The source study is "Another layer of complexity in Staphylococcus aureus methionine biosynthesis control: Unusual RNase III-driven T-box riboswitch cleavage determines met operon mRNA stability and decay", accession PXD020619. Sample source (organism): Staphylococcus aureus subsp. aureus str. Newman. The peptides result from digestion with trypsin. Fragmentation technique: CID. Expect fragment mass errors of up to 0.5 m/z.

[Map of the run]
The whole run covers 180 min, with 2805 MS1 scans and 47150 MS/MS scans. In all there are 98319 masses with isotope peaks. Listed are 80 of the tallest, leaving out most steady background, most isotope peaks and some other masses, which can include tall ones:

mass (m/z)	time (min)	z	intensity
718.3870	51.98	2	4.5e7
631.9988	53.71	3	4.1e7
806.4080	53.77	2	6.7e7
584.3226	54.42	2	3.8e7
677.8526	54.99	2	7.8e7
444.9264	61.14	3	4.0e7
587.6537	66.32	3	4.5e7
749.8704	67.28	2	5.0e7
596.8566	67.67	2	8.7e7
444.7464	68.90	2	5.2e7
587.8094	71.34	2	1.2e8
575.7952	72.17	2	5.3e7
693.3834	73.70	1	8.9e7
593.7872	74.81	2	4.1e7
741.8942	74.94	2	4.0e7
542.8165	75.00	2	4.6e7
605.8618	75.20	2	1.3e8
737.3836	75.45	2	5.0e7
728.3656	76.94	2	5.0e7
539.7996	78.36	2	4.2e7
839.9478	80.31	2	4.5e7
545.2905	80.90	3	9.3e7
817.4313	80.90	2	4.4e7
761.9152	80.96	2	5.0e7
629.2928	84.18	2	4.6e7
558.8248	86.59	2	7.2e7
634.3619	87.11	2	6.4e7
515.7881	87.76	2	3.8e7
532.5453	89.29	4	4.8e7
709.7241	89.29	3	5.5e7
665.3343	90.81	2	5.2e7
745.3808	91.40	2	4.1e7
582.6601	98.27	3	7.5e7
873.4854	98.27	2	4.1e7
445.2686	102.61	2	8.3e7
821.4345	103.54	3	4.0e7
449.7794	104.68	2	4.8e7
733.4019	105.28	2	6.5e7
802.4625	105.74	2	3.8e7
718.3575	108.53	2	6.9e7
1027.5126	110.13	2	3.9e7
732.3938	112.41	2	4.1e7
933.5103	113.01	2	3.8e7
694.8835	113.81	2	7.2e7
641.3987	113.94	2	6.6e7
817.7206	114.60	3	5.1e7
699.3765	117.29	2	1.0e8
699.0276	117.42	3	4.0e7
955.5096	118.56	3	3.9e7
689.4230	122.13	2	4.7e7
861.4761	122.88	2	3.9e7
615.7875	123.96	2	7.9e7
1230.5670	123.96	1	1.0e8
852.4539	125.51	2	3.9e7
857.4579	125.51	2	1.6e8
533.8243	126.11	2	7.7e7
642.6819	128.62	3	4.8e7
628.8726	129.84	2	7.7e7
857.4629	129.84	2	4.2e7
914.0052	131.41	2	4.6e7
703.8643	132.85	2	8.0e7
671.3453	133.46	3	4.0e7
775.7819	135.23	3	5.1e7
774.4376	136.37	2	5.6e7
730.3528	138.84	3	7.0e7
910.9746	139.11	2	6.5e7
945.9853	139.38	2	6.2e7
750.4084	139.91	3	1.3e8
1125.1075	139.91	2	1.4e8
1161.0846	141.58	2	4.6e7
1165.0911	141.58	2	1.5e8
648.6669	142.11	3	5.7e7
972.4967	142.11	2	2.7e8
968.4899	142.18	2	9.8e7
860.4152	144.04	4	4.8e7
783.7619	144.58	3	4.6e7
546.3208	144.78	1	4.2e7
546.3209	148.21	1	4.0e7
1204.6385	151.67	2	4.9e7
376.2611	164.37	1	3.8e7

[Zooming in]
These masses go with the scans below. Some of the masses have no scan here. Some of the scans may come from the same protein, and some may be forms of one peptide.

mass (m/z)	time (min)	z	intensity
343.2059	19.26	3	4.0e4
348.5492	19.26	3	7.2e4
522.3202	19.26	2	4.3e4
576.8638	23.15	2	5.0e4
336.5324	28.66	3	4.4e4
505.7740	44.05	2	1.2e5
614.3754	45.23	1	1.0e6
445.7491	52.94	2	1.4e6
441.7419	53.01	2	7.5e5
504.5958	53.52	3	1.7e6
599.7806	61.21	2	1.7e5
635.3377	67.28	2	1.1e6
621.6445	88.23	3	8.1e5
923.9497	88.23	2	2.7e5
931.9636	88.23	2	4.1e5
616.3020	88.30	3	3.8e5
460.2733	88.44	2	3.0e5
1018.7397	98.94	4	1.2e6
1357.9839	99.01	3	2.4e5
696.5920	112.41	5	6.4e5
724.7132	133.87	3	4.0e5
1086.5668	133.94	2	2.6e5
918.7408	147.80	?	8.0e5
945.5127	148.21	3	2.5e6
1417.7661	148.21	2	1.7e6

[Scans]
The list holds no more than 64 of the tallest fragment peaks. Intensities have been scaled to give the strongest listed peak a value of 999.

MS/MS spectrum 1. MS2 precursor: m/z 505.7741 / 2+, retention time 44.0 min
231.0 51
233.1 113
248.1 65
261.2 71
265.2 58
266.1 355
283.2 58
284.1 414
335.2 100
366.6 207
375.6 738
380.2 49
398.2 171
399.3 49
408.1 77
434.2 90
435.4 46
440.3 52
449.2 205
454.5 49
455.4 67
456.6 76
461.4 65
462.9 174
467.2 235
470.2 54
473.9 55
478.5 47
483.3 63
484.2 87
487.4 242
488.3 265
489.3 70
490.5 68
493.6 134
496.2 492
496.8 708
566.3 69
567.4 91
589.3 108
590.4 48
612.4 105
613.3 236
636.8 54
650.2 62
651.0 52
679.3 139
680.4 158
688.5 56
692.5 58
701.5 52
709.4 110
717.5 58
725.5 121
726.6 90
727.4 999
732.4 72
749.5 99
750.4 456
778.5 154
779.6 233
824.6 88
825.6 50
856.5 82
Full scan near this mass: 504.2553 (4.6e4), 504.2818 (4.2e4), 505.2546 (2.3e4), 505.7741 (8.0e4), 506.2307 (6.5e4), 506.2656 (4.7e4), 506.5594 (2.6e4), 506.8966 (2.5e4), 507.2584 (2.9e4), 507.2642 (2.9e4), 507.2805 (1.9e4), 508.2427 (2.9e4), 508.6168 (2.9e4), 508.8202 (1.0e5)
Explained peaks: 727.4 [b6] | 375.6 [y6++] | 496.8 [parent-H2O++] | 750.4 [y6] | 284.1 [y2] | 613.3 [y5] | 449.2 [y7++] | 398.2 [b3] | 233.1 [a2] | 709.4 [b6-H2O] | 612.4 [b5] | 856.5 [b7] | 732.4 [y6-H2O] | 261.2 [b2] | 380.2 [b3-H2O] | 399.3 [y3]
Sequences that fit:
#1 LFHTLDEK(+8.01)	99%
From: Uncharacterized protein (NWMN_1606, A0A0H3KH13)

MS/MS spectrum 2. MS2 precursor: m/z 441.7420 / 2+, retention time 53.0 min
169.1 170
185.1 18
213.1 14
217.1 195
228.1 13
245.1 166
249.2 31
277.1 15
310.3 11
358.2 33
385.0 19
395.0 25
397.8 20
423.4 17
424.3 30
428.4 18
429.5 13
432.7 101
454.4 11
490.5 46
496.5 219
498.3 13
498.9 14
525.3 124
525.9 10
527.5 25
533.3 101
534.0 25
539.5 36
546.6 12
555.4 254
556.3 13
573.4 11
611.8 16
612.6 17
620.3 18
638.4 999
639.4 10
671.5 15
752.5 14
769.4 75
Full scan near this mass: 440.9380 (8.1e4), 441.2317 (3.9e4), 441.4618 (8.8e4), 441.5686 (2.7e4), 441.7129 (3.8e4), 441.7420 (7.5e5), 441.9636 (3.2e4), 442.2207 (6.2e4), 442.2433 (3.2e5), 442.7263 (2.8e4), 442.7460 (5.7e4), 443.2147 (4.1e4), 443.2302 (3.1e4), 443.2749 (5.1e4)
Explained peaks: 638.4 [y5] | 555.4 [b5-H2O] | 217.1 [a2] | 245.1 [b2] | 525.3 [y4] | 432.7 [parent-H2O++] | 769.4 [y6] | 358.2 [b3] | 424.3 [y3] | 639.4 [y5 isotope]
Sequences that fit:
#1 LMLTNYK	99%
From: Uncharacterized protein (NWMN_0677, A0A0H3K7H0)

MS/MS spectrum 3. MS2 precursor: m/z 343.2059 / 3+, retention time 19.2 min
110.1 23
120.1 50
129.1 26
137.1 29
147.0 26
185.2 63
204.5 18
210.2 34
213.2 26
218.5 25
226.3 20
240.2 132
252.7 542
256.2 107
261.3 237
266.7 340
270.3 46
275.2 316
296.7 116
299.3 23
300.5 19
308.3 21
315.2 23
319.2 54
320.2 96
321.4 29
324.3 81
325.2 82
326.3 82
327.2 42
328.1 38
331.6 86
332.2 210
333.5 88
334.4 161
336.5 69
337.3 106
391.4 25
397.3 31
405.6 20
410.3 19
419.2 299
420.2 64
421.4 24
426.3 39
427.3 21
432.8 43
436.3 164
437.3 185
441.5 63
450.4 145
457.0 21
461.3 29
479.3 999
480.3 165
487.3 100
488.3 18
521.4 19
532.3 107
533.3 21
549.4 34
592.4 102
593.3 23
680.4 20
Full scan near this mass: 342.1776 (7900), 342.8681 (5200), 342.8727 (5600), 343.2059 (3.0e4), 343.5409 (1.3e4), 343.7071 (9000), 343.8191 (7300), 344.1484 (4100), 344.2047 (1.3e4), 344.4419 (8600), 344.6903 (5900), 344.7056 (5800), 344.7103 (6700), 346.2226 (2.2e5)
Explained peaks: 479.3 [y5] | 275.2 [y3] | 332.2 [y4] | 480.3 [y5 isotope] | 436.3 [b4] | 450.4 [y9++] | 240.2 [y5++] | 296.7 [y6++] | 532.3 [b5-NH3] | 337.3 [b3] | 592.4 [y6] | 320.2 [b3-NH3] | 319.2 [b3-H2O] | 120.1 [imm F] | 549.4 [b5] | 315.2 [y4-NH3] | 110.1 [imm H] | 593.3 [y6 isotope] | 533.3 [b5-NH3 isotope]
Sequences that fit:
#1 KAHVIFGGAK	99%
From: Uncharacterized protein (NWMN_0677, A0A0H3K7H0)

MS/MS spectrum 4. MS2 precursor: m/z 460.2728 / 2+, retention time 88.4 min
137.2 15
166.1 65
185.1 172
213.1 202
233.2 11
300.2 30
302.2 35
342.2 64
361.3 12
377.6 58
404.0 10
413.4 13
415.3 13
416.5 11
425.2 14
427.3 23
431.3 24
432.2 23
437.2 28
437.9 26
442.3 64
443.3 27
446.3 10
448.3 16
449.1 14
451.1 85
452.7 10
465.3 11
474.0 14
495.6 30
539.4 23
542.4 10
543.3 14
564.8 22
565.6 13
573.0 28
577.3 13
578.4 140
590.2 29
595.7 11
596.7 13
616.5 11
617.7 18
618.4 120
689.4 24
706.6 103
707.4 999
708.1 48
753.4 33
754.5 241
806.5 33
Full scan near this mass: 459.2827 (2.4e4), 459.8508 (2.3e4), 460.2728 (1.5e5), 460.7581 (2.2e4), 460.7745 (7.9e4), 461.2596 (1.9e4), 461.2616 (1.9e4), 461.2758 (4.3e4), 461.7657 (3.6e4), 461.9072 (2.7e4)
Explained peaks: 707.4 [y5] | 754.5 [b6] | 213.1 [b2] | 185.1 [a2] | 578.4 [y4] | 618.4 [b5] | 451.1 [parent-H2O++] | 166.1 [y1] | 342.2 [b3] | 302.2 [y2] | 806.5 [y6] | 689.4 [y5-H2O] | 427.3 [a4]
Sequences that fit:
#1 LVELYK(+8.01)F	99%
From: Capsular polysaccharide biosynthesis protein CapI (capI, A0A0H3KA17)

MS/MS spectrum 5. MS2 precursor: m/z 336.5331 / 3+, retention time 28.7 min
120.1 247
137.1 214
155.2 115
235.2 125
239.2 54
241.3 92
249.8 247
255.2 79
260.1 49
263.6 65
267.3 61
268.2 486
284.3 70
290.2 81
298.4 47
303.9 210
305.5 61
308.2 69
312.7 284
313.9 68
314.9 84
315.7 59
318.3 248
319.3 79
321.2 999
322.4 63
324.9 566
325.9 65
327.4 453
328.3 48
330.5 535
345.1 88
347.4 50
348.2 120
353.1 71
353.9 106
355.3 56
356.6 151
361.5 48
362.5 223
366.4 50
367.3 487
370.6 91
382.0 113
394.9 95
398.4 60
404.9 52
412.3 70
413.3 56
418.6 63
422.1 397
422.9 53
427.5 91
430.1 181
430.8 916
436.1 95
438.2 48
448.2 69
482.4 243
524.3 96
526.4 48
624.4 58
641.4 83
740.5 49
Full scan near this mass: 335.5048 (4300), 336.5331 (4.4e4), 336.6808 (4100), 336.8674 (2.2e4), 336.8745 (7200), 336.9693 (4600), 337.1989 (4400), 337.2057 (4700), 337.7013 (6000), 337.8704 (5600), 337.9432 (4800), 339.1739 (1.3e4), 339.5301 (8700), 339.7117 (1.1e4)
Explained peaks: 321.2 [b5++] | 430.8 [y7++] | 330.5 [parent-H2O+++] | 367.3 [y3] | 268.2 [y2] | 120.1 [imm F] | 482.4 [y4] | 137.1 [y1-H2O] | 155.2 [y1] | 353.9 [y6-H2O++] | 427.5 [b7++] | 370.6 [b6++] | 641.4 [b5] | 284.3 [b2] | 398.4 [b3] | 740.5 [b6] | 526.4 [b4]
Sequences that fit:
#1 FK(+8.01)NQDVLK(+8.01)	99%
From: Lantibiotic immunity protein F (bsaF, A0A0H3K976)

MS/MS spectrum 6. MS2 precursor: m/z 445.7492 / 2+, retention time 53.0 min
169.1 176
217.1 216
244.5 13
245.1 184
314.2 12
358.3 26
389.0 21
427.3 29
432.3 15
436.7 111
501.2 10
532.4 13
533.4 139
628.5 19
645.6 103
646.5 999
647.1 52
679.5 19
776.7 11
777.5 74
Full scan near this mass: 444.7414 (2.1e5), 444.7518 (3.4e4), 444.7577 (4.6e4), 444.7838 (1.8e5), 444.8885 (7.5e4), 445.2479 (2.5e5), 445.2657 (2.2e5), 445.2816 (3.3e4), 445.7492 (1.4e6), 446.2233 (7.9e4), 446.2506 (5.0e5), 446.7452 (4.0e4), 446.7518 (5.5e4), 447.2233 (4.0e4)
Compared with scan 2, the neutral mass is about 8.01 Da heavier. Recurring here: that scan's b2 and b3. Shifted by that mass: that scan's y3 to 432.3, y4 to 533.4, y5 to 646.5, y6 to 777.5.
Explained peaks: 646.5 [y5] | 217.1 [a2] | 245.1 [b2] | 533.4 [y4] | 436.7 [parent-H2O++] | 777.5 [y6] | 358.3 [b3] | 432.3 [y3]
Sequences that fit:
#1 LMLTNYK(+8.01)	99%
From: Uncharacterized protein (NWMN_0677, A0A0H3K7H0)

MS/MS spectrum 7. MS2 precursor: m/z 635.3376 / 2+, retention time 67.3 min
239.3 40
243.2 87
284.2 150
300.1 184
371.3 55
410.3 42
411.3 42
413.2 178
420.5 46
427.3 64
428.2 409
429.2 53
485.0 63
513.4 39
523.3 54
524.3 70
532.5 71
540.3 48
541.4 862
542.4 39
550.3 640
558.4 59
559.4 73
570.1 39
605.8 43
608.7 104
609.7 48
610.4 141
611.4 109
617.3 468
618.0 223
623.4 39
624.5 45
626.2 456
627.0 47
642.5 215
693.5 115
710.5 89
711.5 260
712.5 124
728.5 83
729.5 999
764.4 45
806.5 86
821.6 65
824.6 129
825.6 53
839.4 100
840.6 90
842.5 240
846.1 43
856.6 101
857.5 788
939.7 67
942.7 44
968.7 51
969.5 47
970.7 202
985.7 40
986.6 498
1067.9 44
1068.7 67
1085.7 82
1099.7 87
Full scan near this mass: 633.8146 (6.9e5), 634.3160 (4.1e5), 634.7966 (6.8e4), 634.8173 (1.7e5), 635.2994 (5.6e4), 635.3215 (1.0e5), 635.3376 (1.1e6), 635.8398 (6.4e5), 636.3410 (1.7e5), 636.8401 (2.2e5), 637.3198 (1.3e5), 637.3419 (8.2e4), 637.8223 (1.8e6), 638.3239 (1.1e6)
Explained peaks: 729.5 [y6] | 541.4 [y4 or b5] | 857.5 [y7] | 550.3 [y9++] | 986.6 [y8] | 626.2 [parent-H2O++] | 428.2 [y3] | 711.5 [b7-H2O or y6-H2O] | 842.5 [b8] | 642.5 [y5] | 970.7 [b9] | 300.1 [y2] | 413.2 [b4] | 284.2 [b3] | 610.4 [b6-H2O] | 824.6 [b8-H2O] | 1099.7 [y9] | 1085.7 [b10] | 1068.7 [b10-NH3] | 429.2 [y3 isotope] | 968.7 [y8-H2O] | 624.5 [y5-H2O] | 942.7 [a9] | 410.3 [y3-H2O] | 513.4 [a5]
Sequences that fit:
#1 GLLEQSTLQDR(+10.01)	99%
From: Uncharacterized protein (NWMN_1606, A0A0H3KH13)

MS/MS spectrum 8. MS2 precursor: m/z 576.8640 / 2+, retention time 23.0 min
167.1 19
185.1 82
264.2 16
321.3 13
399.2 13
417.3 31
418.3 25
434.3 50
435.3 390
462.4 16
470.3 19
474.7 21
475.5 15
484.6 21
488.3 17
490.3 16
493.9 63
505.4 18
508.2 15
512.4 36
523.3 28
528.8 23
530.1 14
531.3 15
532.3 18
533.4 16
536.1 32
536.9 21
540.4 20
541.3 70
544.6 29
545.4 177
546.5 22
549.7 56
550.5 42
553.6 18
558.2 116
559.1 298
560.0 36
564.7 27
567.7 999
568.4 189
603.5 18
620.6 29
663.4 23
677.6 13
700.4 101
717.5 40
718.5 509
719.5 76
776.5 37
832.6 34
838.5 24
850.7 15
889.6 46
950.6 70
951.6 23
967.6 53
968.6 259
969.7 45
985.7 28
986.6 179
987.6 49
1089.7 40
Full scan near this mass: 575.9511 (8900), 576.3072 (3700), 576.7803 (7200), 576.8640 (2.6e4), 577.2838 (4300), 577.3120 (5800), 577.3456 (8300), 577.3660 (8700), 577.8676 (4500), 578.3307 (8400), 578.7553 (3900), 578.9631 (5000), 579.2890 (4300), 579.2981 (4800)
Explained peaks: 567.7 [parent-H2O++] | 718.5 [b6] | 435.3 [y3] | 968.6 [b8] | 986.6 [y8] | 700.4 [b6-H2O] | 185.1 [y1] | 719.5 [b6 isotope] | 950.6 [b8-H2O] | 493.9 [y8++] | 987.6 [y8 isotope] | 889.6 [y7] | 969.7 [b8 isotope] | 776.5 [y6] | 832.6 [b7] | 417.3 [y3-H2O] | 663.4 [y5] | 264.2 [b2] | 490.3 [b4] | 321.3 [y2]
Sequences that fit:
#1 R(+10.01)PIILDNK(+8.01)R(+10.01)	99%
From: Global transcriptional regulator Spx (spx, P60378)

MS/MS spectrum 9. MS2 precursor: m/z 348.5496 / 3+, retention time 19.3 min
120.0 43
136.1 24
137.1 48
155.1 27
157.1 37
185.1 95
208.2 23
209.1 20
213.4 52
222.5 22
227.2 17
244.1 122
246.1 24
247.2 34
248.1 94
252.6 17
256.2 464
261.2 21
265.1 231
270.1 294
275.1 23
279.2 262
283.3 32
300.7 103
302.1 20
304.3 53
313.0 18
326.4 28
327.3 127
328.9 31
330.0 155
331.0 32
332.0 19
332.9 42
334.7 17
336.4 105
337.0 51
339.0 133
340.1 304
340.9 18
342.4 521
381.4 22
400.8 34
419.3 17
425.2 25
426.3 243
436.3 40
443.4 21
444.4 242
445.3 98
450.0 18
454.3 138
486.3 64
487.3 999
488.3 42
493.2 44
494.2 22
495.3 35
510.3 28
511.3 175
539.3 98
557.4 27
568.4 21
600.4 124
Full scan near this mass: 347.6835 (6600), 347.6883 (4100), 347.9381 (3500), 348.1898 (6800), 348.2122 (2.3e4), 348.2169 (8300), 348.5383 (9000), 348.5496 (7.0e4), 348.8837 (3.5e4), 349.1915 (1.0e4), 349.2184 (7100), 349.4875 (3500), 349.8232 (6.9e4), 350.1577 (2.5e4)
Explained peaks: 487.3 [y5] | 340.1 [y4] | 279.2 [b5++] | 426.3 [b4-H2O] | 444.4 [b4] | 265.1 [y3-H2O] | 454.3 [y9++] | 327.3 [b3-H2O] | 600.4 [y6] | 244.1 [y5++] | 300.7 [y6++] | 120.0 [imm F] | 488.3 [y5 isotope] | 283.3 [y3] | 155.1 [y1] | 557.4 [b5]
Sequences that fit:
#1 K(+8.01)AHVIFGGAK(+8.01)	99%
From: Uncharacterized protein (NWMN_0677, A0A0H3K7H0)

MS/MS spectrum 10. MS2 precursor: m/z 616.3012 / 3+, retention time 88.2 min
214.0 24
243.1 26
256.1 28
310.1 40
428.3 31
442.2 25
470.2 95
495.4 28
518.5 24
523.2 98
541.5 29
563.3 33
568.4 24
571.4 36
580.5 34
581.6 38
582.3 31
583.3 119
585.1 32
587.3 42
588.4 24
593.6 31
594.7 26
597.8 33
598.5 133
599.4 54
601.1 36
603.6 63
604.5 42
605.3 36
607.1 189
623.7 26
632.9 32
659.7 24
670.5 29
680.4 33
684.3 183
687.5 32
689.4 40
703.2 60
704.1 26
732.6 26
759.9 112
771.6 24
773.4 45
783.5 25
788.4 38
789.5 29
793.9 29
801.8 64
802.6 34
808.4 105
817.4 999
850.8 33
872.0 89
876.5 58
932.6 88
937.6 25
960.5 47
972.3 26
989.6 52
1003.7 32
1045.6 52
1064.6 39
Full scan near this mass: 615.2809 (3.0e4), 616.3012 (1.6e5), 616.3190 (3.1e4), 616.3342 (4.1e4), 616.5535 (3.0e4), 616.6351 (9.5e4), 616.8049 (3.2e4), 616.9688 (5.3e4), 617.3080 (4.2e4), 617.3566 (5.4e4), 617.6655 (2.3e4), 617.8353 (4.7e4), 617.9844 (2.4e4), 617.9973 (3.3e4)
Explained peaks: 817.4 [y13++] | 684.3 [y5] | 583.3 [y4] | 759.9 [y12++] | 808.4 [y13-H2O++] | 470.2 [y3] | 689.4 [b12++] | 1064.6 [b9] | 632.9 [b11++] | 582.3 [b10++] | 442.2 [b4] | 783.5 [y6] | 214.0 [b2]
Sequences that fit:
#1 NVDLSKYDEVTIYC(+57.02)K	99%
From: Uncharacterized protein (NWMN_0677, A0A0H3K7H0)

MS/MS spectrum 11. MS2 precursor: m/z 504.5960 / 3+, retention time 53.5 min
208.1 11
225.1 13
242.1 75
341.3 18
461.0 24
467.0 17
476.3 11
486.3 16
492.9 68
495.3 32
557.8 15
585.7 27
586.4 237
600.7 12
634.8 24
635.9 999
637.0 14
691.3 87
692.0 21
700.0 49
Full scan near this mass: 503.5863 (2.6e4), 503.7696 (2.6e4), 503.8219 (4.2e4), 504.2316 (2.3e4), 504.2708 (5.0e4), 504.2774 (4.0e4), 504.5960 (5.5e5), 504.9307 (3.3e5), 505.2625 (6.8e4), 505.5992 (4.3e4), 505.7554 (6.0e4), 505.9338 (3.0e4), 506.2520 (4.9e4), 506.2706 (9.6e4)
Explained peaks: 635.9 [y10++] | 586.4 [y9++] | 242.1 [b2] | 700.0 [y11++]
Sequences that fit:
#1 LQVGYNEDEIR(+10.01)R(+10.01)	90%
From: Global transcriptional regulator Spx (spx, P60378)

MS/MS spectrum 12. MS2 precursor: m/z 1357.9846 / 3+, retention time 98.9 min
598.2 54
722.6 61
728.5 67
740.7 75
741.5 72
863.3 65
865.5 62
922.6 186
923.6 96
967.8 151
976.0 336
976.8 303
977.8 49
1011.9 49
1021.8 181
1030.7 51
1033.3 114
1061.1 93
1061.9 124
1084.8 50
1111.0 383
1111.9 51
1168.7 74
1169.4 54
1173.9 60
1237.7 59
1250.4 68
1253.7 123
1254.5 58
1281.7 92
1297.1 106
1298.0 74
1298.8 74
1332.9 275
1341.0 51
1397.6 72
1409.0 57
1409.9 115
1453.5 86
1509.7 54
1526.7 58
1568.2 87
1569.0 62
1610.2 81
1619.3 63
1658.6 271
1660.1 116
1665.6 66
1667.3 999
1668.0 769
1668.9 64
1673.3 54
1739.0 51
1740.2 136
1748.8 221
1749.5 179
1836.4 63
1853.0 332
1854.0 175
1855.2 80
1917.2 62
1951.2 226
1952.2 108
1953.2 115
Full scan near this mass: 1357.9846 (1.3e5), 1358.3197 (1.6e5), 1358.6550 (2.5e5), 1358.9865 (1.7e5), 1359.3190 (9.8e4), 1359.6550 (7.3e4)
Explained peaks: 1668.0 [y16] | 1111.0 [y22++] | 976.0 [y19++] | 1853.0 [b16] | 1951.2 [y19] | 1748.8 [y34++] | 922.6 [y9] | 1021.8 [y10] | 1061.9 [b19++] | 1409.9 [b11] | 1297.1 [y26++ or b37+++] | 923.6 [y9 isotope] | 1061.1 [y21++] | 1568.2 [y31++] | 740.7 [b5] | 728.5 [y7] | 863.3 [y17++] | 1668.9 [y16 isotope] | 865.5 [y8] | 722.6 [b5-H2O] | 1237.7 [y12] | 1526.7 [b28++] | 1409.0 [y14] | 1673.3 [b31++]
Sequences that fit:
#1 YYNK(+8.01)YPTTQIEASGLDVGLPEGQMGNSEVGHMNIGAGR(+10.01)	90%
From: 2,3-bisphosphoglycerate-independent phosphoglycerate mutase (gpmI, P64269)

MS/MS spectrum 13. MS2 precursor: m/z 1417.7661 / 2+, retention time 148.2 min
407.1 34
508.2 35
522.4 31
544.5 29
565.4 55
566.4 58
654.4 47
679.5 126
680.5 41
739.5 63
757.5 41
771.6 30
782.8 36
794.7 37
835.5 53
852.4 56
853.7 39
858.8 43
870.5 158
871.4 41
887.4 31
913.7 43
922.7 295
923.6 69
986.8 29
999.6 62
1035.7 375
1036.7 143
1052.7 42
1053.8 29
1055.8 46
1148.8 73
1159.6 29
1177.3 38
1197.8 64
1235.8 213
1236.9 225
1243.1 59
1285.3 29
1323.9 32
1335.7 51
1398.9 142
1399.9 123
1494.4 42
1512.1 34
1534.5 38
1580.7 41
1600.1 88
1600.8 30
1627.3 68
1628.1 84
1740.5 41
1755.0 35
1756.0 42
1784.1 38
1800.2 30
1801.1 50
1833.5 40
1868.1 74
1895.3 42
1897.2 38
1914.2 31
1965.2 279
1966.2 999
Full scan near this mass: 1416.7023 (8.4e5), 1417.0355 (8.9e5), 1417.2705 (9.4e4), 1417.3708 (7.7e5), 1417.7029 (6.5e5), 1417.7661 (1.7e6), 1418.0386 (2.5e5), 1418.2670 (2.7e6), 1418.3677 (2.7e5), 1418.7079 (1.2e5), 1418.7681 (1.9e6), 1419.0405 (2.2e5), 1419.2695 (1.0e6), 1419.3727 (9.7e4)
Explained peaks: 1035.7 [y9] | 922.7 [y8] | 1965.2 [y17] | 1235.8 [y11] | 870.5 [b8] | 1036.7 [y9 isotope] | 1398.9 [y12] | 679.5 [y6] | 1399.9 [y12 isotope] | 1600.1 [b14] | 1868.1 [y16] | 1148.8 [y10] | 923.6 [y8 isotope] | 739.5 [b7-H2O] | 565.4 [y5] | 1052.7 [a10] | 1756.0 [y15 isotope] | 871.4 [b8 isotope] | 680.5 [y6 isotope] | 757.5 [b7] | 853.7 [b8-NH3] | 794.7 [y7] | 1755.0 [y15] | 1323.9 [b12]
Sequences that fit:
#1 LNVDIDSLPLQDLYSIIQDNPGLLR(+10.01)	99%
From: Global transcriptional regulator Spx (spx, P60378)

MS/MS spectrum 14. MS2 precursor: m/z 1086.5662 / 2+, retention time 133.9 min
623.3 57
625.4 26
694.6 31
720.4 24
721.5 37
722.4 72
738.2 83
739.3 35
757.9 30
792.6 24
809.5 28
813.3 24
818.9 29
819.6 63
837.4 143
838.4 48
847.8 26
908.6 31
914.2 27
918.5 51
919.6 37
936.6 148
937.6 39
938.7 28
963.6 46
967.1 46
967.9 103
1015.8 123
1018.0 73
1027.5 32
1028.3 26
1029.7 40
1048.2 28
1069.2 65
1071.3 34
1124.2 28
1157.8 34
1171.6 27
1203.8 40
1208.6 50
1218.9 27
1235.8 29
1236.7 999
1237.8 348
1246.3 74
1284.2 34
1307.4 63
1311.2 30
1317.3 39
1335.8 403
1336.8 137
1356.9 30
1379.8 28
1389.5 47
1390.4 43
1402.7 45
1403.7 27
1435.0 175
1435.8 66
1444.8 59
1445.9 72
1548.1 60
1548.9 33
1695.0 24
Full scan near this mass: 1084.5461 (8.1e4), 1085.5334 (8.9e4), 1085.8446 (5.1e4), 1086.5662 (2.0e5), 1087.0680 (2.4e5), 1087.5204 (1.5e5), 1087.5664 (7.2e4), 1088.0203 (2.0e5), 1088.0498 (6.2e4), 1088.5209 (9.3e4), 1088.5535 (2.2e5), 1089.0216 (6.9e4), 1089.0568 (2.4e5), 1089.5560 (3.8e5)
Explained peaks: 1236.7 [y11] | 1335.8 [y12] | 1237.8 [y11 isotope] | 1435.0 [y13] | 936.6 [b9] | 837.4 [b8] | 1336.8 [y12 isotope] | 1015.8 [b10-H2O] | 738.2 [b7] | 1435.8 [y13 isotope] | 819.6 [b8-H2O] | 1548.1 [y14] | 918.5 [b9-H2O] | 838.4 [b8 isotope] | 937.6 [b9 isotope] | 919.6 [b9-H2O isotope] | 739.3 [b7 isotope] | 1548.9 [y14 isotope] | 908.6 [a9] | 809.5 [a8] | 1218.9 [y11-H2O] | 625.4 [b6] | 1695.0 [y15] | 720.4 [b7-H2O]
Sequences that fit:
#1 DAGYAFLVVPSNIFTGEHVK(+8.01)	90%
From: Uncharacterized protein (NWMN_1606, A0A0H3KH13)

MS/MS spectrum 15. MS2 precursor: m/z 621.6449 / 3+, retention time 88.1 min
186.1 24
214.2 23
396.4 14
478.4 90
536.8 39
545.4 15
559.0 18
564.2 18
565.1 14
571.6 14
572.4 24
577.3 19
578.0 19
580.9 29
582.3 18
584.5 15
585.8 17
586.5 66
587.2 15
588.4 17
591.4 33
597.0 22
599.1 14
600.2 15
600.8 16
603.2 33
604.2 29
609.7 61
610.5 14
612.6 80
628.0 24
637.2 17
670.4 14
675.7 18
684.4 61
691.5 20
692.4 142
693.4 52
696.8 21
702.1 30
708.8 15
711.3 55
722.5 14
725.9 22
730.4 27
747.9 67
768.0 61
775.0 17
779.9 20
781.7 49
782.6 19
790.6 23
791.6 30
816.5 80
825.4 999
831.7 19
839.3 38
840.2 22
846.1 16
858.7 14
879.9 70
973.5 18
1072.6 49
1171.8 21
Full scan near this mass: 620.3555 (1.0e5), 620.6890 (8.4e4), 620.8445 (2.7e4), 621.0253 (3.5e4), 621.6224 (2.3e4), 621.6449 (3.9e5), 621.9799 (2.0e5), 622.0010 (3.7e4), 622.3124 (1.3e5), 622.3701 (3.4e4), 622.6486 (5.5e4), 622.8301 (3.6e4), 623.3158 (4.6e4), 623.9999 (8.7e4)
Compared with scan 10, this peptide measures about 16.03 Da heavier. Recurring here: that scan's b2. Shifted by that mass, divided by the ion's charge: that scan's y12++ to 768.0, y13++ to 825.4.
Explained peaks: 825.4 [y13++] | 692.4 [y5] | 478.4 [y3] | 816.5 [y13-H2O++] | 586.5 [b10++] | 684.4 [b12-H2O++] | 768.0 [y12++] | 1072.6 [b9] | 536.8 [b9++] | 591.4 [y4] | 791.6 [y6] | 186.1 [a2] | 628.0 [b11-H2O++] | 214.2 [b2] | 1171.8 [b10]
Sequences that fit:
#1 NVDLSK(+8.01)YDEVTIYC(+57.02)K(+8.01)	99%
From: Uncharacterized protein (NWMN_0677, A0A0H3K7H0)

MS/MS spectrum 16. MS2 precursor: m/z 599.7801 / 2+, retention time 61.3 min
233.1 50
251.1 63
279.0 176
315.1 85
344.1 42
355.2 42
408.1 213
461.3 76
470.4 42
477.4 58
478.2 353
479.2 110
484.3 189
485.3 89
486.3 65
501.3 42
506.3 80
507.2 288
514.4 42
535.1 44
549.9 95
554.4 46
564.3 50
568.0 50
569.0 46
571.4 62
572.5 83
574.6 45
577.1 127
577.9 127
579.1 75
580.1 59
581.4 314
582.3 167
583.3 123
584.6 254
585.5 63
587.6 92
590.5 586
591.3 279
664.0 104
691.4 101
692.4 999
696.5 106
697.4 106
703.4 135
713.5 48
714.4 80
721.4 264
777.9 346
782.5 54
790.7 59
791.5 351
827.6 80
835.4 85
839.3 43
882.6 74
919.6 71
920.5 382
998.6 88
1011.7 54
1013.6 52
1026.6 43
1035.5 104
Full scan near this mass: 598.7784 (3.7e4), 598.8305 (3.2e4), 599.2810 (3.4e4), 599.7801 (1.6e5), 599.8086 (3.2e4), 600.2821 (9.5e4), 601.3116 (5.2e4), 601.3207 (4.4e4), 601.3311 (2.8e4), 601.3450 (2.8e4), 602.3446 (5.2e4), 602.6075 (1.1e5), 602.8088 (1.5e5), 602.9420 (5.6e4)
Compared with scan 15, this peptide measures about 664.37 Da lighter. Recurring here: scan 15's y3, y5 and y6. Moved by the same mass: scan 15's b9 to 408.1 (b3 here), b10 to 507.2 (b4 here).
Explained peaks: 692.4 [y5] | 590.5 [parent-H2O++] | 920.5 [y7] | 478.2 [y3] | 791.5 [y6] | 507.2 [b4] | 721.4 [b6] | 408.1 [b3] | 279.0 [b2] | 703.4 [b6-H2O] | 479.2 [y3 isotope] | 1035.5 [y8] | 315.1 [y2] | 251.1 [a2] | 1026.6 [b8-H2O]
Sequences that fit:
#1 YDEVTIYC(+57.02)K(+8.01)	99%
From: Uncharacterized protein (NWMN_0677, A0A0H3K7H0)

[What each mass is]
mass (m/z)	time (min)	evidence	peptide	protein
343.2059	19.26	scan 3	KAHVIFGGAK	Uncharacterized protein (A0A0H3K7H0)
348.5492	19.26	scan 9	K(+8.01)AHVIFGGAK(+8.01)	Uncharacterized protein (A0A0H3K7H0)
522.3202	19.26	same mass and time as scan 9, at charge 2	K(+8.01)AHVIFGGAK(+8.01)	Uncharacterized protein (A0A0H3K7H0)
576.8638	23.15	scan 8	R(+10.01)PIILDNK(+8.01)R(+10.01)	spx
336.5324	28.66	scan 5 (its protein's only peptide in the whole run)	FK(+8.01)NQDVLK(+8.01)	bsaF (rests on one peptide)
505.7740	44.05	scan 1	LFHTLDEK(+8.01)	Uncharacterized protein (A0A0H3KH13)
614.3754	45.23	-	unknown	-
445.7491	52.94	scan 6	LMLTNYK(+8.01)	Uncharacterized protein (A0A0H3K7H0)
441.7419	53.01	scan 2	LMLTNYK	Uncharacterized protein (A0A0H3K7H0)
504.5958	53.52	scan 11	LQVGYNEDEIR(+10.01)R(+10.01)	spx
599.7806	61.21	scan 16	YDEVTIYC(+57.02)K(+8.01)	Uncharacterized protein (A0A0H3K7H0)
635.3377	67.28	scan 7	GLLEQSTLQDR(+10.01)	Uncharacterized protein (A0A0H3KH13)
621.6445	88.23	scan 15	NVDLSK(+8.01)YDEVTIYC(+57.02)K(+8.01)	Uncharacterized protein (A0A0H3K7H0)
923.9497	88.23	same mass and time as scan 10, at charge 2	NVDLSKYDEVTIYC(+57.02)K	Uncharacterized protein (A0A0H3K7H0)
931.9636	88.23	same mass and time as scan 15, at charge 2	NVDLSK(+8.01)YDEVTIYC(+57.02)K(+8.01)	Uncharacterized protein (A0A0H3K7H0)
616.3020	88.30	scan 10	NVDLSKYDEVTIYC(+57.02)K	Uncharacterized protein (A0A0H3K7H0)
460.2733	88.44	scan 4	LVELYK(+8.01)F	capI
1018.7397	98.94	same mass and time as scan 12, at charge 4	YYNK(+8.01)YPTTQIEASGLDVGLPEGQMGNSEVGHMNIGAGR(+10.01)	gpmI
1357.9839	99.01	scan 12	YYNK(+8.01)YPTTQIEASGLDVGLPEGQMGNSEVGHMNIGAGR(+10.01)	gpmI
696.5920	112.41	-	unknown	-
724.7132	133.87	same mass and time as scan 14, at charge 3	DAGYAFLVVPSNIFTGEHVK(+8.01)	Uncharacterized protein (A0A0H3KH13)
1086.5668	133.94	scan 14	DAGYAFLVVPSNIFTGEHVK(+8.01)	Uncharacterized protein (A0A0H3KH13)
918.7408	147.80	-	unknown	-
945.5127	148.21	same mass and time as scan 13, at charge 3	LNVDIDSLPLQDLYSIIQDNPGLLR(+10.01)	spx
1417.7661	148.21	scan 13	LNVDIDSLPLQDLYSIIQDNPGLLR(+10.01)	spx

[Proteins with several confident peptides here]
- Scans 1, 7 and 14: 3 peptides of Uncharacterized protein (NWMN_1606, A0A0H3KH13). These scans cover residues 11-18, 47-57 and 216-235 of its 315 residues.
- Scans 2, 3, 6, 9, 10, 15 and 16: 4 peptides of Uncharacterized protein (NWMN_0677, A0A0H3K7H0). These scans cover residues 75-81 and 120-144 of its 146 residues.
- Scans 8, 11 and 13: 3 peptides of Global transcriptional regulator Spx (spx, P60378). These scans cover residues 67-112 of its 131 residues.